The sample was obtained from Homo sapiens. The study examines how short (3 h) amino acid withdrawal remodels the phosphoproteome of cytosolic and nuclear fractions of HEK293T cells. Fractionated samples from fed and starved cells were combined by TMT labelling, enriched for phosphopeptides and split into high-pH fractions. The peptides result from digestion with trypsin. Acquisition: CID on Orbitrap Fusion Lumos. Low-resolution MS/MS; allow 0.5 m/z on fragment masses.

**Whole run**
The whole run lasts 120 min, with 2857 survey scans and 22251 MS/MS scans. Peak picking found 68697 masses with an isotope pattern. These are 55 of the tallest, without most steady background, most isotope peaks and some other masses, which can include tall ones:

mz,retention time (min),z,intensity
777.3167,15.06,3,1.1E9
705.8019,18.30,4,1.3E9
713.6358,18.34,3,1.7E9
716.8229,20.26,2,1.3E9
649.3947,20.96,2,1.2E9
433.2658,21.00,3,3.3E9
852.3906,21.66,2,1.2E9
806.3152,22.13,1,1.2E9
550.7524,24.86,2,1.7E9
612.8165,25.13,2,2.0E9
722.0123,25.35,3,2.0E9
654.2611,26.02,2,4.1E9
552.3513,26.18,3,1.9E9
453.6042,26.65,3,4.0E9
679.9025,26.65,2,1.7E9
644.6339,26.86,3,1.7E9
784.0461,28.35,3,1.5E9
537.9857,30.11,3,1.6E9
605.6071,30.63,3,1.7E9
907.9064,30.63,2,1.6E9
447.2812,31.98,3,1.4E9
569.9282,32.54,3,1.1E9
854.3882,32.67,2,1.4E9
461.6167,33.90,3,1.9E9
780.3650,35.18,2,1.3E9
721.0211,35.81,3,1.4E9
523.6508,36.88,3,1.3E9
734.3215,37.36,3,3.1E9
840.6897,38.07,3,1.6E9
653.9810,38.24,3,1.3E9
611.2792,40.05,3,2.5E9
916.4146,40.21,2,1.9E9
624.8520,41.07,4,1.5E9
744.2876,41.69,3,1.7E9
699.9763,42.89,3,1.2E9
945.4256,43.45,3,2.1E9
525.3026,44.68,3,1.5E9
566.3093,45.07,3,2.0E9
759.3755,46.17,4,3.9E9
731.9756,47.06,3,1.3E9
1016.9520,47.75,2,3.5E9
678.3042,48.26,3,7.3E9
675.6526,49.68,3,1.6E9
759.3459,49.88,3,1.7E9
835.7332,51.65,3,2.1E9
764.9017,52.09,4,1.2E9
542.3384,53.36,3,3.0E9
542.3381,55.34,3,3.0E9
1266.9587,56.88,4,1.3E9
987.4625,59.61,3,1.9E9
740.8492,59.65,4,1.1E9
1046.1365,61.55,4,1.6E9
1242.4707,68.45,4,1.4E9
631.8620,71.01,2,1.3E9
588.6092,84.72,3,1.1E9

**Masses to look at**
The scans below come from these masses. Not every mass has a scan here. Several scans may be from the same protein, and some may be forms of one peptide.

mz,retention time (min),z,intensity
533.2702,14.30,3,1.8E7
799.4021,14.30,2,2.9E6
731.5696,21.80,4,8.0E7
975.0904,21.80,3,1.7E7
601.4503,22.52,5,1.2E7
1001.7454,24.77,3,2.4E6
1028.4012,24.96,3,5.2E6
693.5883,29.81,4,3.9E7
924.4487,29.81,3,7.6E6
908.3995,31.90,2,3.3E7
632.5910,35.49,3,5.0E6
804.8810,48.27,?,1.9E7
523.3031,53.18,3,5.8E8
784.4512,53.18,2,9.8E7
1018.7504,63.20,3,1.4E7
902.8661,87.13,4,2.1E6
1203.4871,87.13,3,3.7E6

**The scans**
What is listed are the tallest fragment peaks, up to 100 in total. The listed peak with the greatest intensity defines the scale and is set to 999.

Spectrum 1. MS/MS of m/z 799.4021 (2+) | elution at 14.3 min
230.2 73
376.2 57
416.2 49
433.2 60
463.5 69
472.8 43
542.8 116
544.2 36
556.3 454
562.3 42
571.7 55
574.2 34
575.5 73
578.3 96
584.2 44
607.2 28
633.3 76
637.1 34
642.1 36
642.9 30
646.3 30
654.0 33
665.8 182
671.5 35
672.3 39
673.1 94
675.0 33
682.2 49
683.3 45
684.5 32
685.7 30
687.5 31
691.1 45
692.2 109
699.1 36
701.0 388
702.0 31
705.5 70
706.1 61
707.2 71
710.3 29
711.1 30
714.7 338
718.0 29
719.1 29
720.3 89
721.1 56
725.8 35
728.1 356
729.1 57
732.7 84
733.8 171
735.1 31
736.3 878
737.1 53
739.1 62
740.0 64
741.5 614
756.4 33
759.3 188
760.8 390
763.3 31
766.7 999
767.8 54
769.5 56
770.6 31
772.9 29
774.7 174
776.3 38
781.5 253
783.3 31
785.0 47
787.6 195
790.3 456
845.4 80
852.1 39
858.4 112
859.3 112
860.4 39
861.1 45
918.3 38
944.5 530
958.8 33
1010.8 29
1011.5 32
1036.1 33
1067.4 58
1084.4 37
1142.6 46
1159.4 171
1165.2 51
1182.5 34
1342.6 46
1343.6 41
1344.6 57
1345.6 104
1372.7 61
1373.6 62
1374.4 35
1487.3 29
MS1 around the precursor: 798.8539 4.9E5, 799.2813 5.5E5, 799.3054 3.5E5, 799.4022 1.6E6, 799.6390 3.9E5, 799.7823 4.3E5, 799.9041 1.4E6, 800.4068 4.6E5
Candidate peptides:
1. (tmt)-GEGT(ph)PREEGK(tmt) (prob. 99%)
Peak annotations: 376.2 y(1); 433.2 y(2); 542.8 y(8)-H3PO4^2; 556.3 b(4)-H3PO4; 562.3 y(3); 790.3 parent-H2O^2; 944.5 y(6); 1067.4 b(8)-H3PO4; 1182.5 y(8)

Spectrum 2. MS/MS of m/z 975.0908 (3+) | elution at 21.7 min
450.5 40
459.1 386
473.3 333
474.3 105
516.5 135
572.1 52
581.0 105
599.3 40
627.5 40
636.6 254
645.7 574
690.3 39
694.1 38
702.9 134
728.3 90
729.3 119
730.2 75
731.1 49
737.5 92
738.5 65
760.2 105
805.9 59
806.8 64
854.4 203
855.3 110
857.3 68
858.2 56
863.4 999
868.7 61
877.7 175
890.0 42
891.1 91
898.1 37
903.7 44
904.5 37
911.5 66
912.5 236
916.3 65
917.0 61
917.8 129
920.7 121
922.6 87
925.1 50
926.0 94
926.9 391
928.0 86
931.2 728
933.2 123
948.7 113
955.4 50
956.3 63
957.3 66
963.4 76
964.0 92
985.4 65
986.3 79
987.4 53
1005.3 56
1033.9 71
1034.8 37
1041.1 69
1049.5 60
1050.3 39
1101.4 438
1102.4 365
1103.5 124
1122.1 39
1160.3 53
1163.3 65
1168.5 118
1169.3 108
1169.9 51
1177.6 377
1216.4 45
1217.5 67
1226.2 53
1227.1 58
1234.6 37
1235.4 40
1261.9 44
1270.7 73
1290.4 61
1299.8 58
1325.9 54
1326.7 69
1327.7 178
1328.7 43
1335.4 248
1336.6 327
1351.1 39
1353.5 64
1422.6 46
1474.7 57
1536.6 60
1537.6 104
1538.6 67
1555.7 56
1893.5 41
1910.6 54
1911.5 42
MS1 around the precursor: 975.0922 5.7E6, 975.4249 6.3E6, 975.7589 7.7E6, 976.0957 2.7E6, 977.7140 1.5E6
Candidate peptides:
1. (tmt)-GPSQEEEDNHS(ph)DEEDRASEPK(tmt) (prob. 98%)
Peak annotations: 459.1 y(6)^2; 473.3 y(2); 474.3 y(2) M+1; 516.5 y(7)^2; 581.0 y(8)^2; 599.3 b(4); 645.7 y(9)^2; 702.9 y(10)^2; 728.3 b(5); 737.5 y(11)-H3PO4^2; 760.2 b(11)^2 or y(5); 805.9 y(12)-H3PO4^2; 857.3 b(6); 863.4 y(13)-H3PO4^2; 898.1 b(14)-H3PO4^2; 920.7 y(14)-H3PO4^2; 955.4 b(15)-H3PO4^2; 1049.5 y(16)-H3PO4^2; 1101.4 b(8); 1102.4 b(8) M+1; 1227.1 y(18)^2; 1536.6 b(12)-H3PO4

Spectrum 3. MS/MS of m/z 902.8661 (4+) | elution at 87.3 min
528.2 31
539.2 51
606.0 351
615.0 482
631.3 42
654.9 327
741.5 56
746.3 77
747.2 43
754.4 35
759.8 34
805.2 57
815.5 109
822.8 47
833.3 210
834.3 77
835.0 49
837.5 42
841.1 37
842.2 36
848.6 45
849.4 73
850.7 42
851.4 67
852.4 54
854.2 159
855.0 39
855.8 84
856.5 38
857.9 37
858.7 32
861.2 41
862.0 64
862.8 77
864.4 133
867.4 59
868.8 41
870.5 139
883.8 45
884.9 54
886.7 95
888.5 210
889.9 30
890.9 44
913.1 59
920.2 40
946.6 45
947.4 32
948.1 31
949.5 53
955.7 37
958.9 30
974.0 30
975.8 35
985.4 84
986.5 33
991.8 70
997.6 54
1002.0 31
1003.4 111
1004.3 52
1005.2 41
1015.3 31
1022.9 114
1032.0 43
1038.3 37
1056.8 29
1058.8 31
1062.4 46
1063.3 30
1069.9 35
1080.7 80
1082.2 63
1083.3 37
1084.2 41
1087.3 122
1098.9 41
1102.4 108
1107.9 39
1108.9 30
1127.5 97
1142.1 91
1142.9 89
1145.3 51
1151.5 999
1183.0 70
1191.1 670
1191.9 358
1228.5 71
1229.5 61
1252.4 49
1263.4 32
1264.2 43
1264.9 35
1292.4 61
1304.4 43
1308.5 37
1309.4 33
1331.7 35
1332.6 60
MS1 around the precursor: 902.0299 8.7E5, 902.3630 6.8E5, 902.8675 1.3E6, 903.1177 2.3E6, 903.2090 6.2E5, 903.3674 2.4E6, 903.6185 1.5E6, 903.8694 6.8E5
Candidate peptides:
1. (ac)-MDVAES(ph)PERDPHS(ph)PEDEEQPQGLSDDDILR (prob. 98%)
Peak annotations: 615.0 y(11)^2; 631.3 y(5); 746.3 y(6); 747.2 y(6) M+1; 815.5 y(7)-H2O; 833.3 y(7); 855.8 b(22)-H3PO4^3; 888.5 b(22)^3; 985.4 y(9)-H2O; 1003.4 y(9); 1004.3 y(9) M+1; 1142.1 b(19)-H3PO4^2; 1191.1 b(19)^2; 1228.5 y(11); 1229.5 y(11) M+1; 1252.4 b(10)

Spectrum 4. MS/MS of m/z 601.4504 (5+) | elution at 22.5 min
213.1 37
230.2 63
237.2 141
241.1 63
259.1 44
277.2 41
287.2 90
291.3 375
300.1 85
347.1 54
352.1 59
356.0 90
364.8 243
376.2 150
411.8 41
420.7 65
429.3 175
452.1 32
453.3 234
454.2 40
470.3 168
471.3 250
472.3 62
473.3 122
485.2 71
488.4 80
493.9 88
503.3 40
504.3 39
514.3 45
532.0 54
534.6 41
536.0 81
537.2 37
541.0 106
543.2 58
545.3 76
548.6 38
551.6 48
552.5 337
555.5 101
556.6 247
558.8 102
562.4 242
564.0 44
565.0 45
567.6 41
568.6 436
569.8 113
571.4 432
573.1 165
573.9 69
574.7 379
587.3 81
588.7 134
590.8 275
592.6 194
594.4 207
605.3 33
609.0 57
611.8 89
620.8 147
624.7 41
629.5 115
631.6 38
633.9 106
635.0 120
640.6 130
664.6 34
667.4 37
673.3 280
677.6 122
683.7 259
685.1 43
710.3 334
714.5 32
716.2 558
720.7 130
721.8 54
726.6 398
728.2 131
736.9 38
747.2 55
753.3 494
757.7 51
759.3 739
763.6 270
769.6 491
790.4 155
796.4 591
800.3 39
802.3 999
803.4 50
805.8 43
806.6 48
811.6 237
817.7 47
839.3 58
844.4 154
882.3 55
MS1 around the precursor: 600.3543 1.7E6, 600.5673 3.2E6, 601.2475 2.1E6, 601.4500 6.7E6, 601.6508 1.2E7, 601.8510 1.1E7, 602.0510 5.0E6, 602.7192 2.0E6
Candidate peptides:
1. (tmt)-GPSQEEEDNHS(ph)DEEDRAS(ph)EPK(tmt) (prob. 80%)
2. (tmt)-GPS(ph)QEEEDNHSDEEDRAS(ph)EPK(tmt) (prob. 20%)
Peak annotations (top candidate): 237.2 y(2)^2; 287.2 b(1); 376.2 y(1); 453.3 b(3)-H2O; 454.2 b(3)-H2O M+1; 471.3 b(3); 472.3 b(3) M+1; 473.3 y(2); 728.2 b(5); 759.3 y(16)^3; 802.3 y(17)^3

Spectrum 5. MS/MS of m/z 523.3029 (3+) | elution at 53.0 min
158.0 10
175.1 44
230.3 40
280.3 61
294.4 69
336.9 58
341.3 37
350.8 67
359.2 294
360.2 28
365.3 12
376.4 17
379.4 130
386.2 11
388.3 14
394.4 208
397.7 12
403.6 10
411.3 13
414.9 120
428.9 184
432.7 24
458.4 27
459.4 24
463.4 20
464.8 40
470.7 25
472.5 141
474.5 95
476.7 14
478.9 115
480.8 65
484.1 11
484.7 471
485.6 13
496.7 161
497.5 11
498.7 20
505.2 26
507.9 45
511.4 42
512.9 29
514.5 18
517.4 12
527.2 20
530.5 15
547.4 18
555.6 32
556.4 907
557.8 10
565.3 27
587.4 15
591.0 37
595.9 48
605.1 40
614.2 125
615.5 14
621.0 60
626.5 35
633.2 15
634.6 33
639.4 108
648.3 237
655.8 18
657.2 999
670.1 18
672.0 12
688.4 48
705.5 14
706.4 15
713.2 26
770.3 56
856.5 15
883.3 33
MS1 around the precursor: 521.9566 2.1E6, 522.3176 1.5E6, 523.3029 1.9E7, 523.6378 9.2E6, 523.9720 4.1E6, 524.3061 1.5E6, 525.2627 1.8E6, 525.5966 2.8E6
Candidate peptides:
1. (tmt)-K(tmt)LGVSVS(ph)PSR (prob. 95%)
Peak annotations: 175.1 y(1); 294.4 b(1)^2; 350.8 b(2)^2; 359.2 y(3); 360.2 y(3) M+1; 379.4 b(3)^2; 428.9 b(4)^2; 472.5 b(5)^2; 556.4 b(7)-H3PO4^2; 605.1 b(8)-H3PO4^2; 614.2 y(6)-H3PO4; 648.3 b(9)-H3PO4^2

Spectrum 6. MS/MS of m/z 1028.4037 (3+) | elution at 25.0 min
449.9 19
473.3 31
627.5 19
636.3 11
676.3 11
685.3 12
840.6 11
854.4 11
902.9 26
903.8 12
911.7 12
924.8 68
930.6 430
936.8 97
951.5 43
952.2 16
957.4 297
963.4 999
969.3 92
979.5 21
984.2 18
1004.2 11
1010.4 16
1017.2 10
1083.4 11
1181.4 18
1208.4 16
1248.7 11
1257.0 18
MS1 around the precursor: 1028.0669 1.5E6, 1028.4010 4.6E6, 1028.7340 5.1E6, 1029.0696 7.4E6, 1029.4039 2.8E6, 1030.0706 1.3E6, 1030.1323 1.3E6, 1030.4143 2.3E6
Candidate peptides:
1. (tmt)-GPS(ph)QEEEDNHS(ph)DEEDRAS(ph)EPK(tmt) (prob. 80%)
Peak annotations: 473.3 y(2); 902.9 y(13)-H3PO4^2; 979.5 y(6)-NH3

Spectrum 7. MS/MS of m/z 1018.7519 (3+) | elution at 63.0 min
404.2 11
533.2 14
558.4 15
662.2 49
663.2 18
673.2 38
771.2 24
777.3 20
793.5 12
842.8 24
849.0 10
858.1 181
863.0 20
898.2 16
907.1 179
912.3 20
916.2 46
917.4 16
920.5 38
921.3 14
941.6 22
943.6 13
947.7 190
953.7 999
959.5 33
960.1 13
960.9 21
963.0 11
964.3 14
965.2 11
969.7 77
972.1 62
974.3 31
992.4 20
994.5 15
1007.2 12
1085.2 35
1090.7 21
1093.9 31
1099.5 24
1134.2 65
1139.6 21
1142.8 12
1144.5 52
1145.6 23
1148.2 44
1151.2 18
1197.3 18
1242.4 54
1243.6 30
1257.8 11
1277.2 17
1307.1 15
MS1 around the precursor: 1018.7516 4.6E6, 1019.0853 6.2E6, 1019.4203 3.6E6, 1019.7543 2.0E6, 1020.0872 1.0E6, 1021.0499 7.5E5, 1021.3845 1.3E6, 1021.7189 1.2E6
Candidate peptides:
1. (tmt)-DS(ph)GSDQDLDGAGVRAS(ph)DLEDEESAAR (prob. 60%)
2. (tmt)-DSGS(ph)DQDLDGAGVRAS(ph)DLEDEESAAR (prob. 35%)
Peak annotations (top candidate): 662.2 y(6); 663.2 y(6) M+1; 673.2 b(5)-H3PO4; 771.2 b(5); 777.3 y(7); 842.8 y(15)^2; 858.1 y(17)-H3PO4^2; 907.1 y(17)^2; 912.3 b(16)-H3PO4^2; 916.2 b(7)-H3PO4; 917.4 b(7)-H3PO4 M+1; 960.9 b(16)^2; 969.7 b(17)-H3PO4^2; 972.1 y(19)-H3PO4^2; 1090.7 b(19)-H3PO4^2; 1139.6 b(19)^2; 1144.5 b(9)-H3PO4; 1145.6 b(9)-H3PO4 M+1; 1148.2 b(20)-H3PO4^2; 1242.4 b(9)

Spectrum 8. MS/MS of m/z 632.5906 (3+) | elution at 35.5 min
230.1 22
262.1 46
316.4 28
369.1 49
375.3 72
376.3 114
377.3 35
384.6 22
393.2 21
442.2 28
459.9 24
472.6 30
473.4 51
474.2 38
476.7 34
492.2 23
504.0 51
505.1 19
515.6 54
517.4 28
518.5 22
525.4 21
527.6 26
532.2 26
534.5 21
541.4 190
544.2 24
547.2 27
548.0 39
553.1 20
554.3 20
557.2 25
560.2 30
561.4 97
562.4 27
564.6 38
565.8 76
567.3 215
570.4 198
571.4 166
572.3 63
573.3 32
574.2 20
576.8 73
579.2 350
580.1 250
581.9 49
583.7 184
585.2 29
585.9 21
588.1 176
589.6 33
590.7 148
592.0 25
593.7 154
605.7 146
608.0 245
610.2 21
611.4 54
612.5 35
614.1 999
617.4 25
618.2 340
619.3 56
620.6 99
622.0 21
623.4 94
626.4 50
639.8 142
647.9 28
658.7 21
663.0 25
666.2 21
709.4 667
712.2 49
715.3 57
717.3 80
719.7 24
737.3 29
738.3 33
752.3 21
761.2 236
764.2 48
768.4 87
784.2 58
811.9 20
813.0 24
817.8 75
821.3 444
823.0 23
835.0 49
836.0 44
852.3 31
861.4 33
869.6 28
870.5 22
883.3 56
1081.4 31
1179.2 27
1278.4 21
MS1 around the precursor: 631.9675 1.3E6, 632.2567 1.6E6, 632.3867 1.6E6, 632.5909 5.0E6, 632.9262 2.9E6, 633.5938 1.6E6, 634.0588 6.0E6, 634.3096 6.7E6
Candidate peptides:
1. (tmt)-S(ph)QDQDS(ph)EVNELSR (prob. 99%)
Peak annotations: 262.1 y(2); 369.1 a(1); 375.3 y(3); 504.0 y(4); 505.1 y(4) M+1; 541.4 b(7)-H3PO4^2; 590.7 b(8)-H3PO4^2 or b(7)^2; 618.2 y(5); 619.3 y(5) M+1; 639.8 b(8)^2; 717.3 y(6); 761.2 b(10)^2; 768.4 b(4) or b(11)-H3PO4^2; 883.3 b(5); 1081.4 b(7)-H3PO4; 1179.2 b(7); 1278.4 b(8)

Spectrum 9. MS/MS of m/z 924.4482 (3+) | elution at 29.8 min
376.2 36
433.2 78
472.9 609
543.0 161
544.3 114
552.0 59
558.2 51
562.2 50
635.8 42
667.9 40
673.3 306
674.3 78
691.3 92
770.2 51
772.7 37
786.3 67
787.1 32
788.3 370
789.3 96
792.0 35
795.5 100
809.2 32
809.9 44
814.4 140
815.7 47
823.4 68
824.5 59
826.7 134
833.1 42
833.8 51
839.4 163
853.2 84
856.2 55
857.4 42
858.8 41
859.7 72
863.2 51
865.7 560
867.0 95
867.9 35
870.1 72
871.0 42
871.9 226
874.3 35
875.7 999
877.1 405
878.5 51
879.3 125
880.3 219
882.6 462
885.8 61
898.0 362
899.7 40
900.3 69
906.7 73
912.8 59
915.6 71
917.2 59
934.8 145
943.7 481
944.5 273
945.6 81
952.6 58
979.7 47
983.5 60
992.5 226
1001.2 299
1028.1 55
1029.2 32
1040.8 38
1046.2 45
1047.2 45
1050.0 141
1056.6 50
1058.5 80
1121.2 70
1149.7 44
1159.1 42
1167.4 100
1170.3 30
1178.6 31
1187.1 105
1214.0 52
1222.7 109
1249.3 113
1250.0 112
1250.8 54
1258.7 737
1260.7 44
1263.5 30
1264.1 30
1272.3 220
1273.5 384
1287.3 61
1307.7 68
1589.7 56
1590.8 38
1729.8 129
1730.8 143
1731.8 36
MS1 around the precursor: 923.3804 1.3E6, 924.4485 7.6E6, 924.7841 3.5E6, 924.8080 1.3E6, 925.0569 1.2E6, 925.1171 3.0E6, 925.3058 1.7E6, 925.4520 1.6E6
Relative to scan 1, this peptide measures about 1173.53 Da heavier. Recurring here: scan 1's y(1), y(2) and y(3).
Candidate peptides:
1. (tmt)-AGAEDDEEK(tmt)GEGT(ph)PREEGK(tmt) (prob. 99%)
Peak annotations: 376.2 y(1); 433.2 y(2); 472.9 y(6)^2; 543.0 y(8)-H3PO4^2; 544.3 y(3)-H2O; 558.2 b(4); 562.2 y(3); 635.8 y(10)-H3PO4^2; 673.3 b(5); 691.3 y(4); 770.2 b(6)-H2O; 788.3 b(6); 789.3 b(6) M+1; 795.5 b(11)^2; 814.4 y(11)-H3PO4^2; 865.7 b(13)-H3PO4^2; 879.3 y(12)-H3PO4^2; 943.7 y(13)-H3PO4^2; 992.5 y(13)^2; 1001.2 y(14)-H3PO4^2; 1050.0 y(14)^2; 1056.6 b(16)-H3PO4^2; 1058.5 y(15)-H3PO4^2; 1121.2 b(17)-H3PO4^2; 1149.7 b(18)-H3PO4^2; 1187.1 y(18)-H3PO4^2; 1589.7 b(11); 1590.8 b(11) M+1; 1729.8 b(13)-H3PO4; 1730.8 b(13)-H3PO4 M+1

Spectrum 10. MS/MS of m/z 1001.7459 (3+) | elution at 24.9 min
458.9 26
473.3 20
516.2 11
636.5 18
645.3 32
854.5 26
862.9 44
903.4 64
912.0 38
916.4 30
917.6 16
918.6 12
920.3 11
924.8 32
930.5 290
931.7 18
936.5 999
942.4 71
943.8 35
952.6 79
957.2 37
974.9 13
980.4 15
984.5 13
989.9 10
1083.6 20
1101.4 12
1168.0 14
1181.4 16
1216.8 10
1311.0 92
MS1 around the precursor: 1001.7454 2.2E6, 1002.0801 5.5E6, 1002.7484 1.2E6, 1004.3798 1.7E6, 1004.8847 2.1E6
Candidate peptides:
1. (tmt)-GPS(ph)QEEEDNHS(ph)DEEDRASEPK(tmt) (prob. 85%)
Peak annotations: 458.9 y(6)^2; 645.3 y(9)^2; 862.9 y(13)-H3PO4^2; 912.0 y(13)^2; 916.4 y(6); 1311.0 y(19)^2

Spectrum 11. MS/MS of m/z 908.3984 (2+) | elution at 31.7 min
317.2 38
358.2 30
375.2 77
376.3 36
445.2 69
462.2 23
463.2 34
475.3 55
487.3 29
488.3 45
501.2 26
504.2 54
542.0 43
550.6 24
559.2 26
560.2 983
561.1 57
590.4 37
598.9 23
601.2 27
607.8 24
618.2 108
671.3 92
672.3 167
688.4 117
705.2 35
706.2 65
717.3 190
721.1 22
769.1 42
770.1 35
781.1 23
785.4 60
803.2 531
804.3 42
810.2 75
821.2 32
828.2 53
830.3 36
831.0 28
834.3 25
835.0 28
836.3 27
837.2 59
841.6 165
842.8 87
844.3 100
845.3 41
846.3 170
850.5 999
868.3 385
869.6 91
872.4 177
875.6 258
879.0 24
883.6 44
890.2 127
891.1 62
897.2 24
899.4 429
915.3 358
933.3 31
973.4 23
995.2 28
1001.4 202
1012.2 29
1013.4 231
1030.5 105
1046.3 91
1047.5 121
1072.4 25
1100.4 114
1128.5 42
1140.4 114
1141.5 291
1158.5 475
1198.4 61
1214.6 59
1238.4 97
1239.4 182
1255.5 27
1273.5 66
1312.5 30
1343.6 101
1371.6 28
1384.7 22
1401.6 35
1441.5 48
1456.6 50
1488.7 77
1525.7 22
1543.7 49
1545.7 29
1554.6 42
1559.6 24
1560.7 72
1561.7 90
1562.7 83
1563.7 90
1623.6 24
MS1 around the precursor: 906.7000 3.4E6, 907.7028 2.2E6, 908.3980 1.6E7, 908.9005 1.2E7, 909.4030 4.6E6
Relative to scan 8, this peptide measures about 79.97 Da lighter. The peaks in common include that scan's y(3), y(4), y(5) and y(6). Shifted by that mass: that scan's b(5) to 803.2, b(8) to 1198.4.
Candidate peptides:
1. (tmt)-SQDQDS(ph)EVNELSR (prob. 99%)
Peak annotations: 317.2 b(1); 358.2 y(3)-NH3; 375.2 y(3); 445.2 b(2); 487.3 y(4)-NH3; 504.2 y(4); 560.2 b(3); 561.1 b(3) M+1; 601.2 y(5)-NH3; 618.2 y(5); 671.3 b(4)-NH3; 688.4 b(4); 717.3 y(6); 803.2 b(5); 804.3 b(5) M+1; 846.3 y(7); 872.4 b(6)-H3PO4; 899.4 parent-H2O^2; 915.3 y(8)-H3PO4; 1001.4 b(7)-H3PO4; 1013.4 y(8); 1030.5 y(9)-H3PO4; 1100.4 b(8)-H3PO4; 1128.5 y(9); 1158.5 y(10)-H3PO4; 1198.4 b(8); 1238.4 y(10)-H2O; 1239.4 y(10)-NH3; 1273.5 y(11)-H3PO4; 1312.5 b(9); 1343.6 b(10)-H3PO4; 1401.6 y(12)-H3PO4; 1441.5 b(10); 1456.6 b(11)-H3PO4; 1543.7 b(12)-H3PO4; 1554.6 b(11); 1623.6 b(12)-H2O

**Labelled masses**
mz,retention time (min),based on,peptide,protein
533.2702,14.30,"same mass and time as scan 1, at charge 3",(tmt)-GEGT(ph)PREEGK(tmt),ZC3H18
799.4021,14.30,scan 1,(tmt)-GEGT(ph)PREEGK(tmt),ZC3H18
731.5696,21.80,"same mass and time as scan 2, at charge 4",(tmt)-GPSQEEEDNHS(ph)DEEDRASEPK(tmt),ZC3H18
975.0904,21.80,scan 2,(tmt)-GPSQEEEDNHS(ph)DEEDRASEPK(tmt),ZC3H18
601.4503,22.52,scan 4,(tmt)-GPSQEEEDNHS(ph)DEEDRAS(ph)EPK(tmt) (site uncertain),ZC3H18
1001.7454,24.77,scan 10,(tmt)-GPS(ph)QEEEDNHS(ph)DEEDRASEPK(tmt),ZC3H18
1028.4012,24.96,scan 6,(tmt)-GPS(ph)QEEEDNHS(ph)DEEDRAS(ph)EPK(tmt) (uncertain),"ZC3H18, if the peptide is right"
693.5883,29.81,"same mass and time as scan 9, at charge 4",(tmt)-AGAEDDEEK(tmt)GEGT(ph)PREEGK(tmt),ZC3H18
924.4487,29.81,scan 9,(tmt)-AGAEDDEEK(tmt)GEGT(ph)PREEGK(tmt),ZC3H18
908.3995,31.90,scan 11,(tmt)-SQDQDS(ph)EVNELSR,ZC3H18
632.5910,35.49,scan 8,(tmt)-S(ph)QDQDS(ph)EVNELSR,ZC3H18
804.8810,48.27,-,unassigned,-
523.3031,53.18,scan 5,(tmt)-K(tmt)LGVSVS(ph)PSR,ZC3H18
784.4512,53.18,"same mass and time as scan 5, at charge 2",(tmt)-K(tmt)LGVSVS(ph)PSR,ZC3H18
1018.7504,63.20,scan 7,(tmt)-DS(ph)GSDQDLDGAGVRAS(ph)DLEDEESAAR (site uncertain),ZC3H18
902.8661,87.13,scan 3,(ac)-MDVAES(ph)PERDPHS(ph)PEDEEQPQGLSDDDILR,ZC3H18
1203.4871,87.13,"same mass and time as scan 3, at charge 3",(ac)-MDVAES(ph)PERDPHS(ph)PEDEEQPQGLSDDDILR,ZC3H18

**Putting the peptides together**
- Scans 1, 2, 3, 4, 5, 7, 8, 9, 10 and 11: 7 peptides of Zinc finger CCCH domain-containing protein 18 (ZC3H18, Q86VM9). These scans cover residues 1-90, 150-168 and 528-537 of its 953 residues. Scan 6 may belong here too.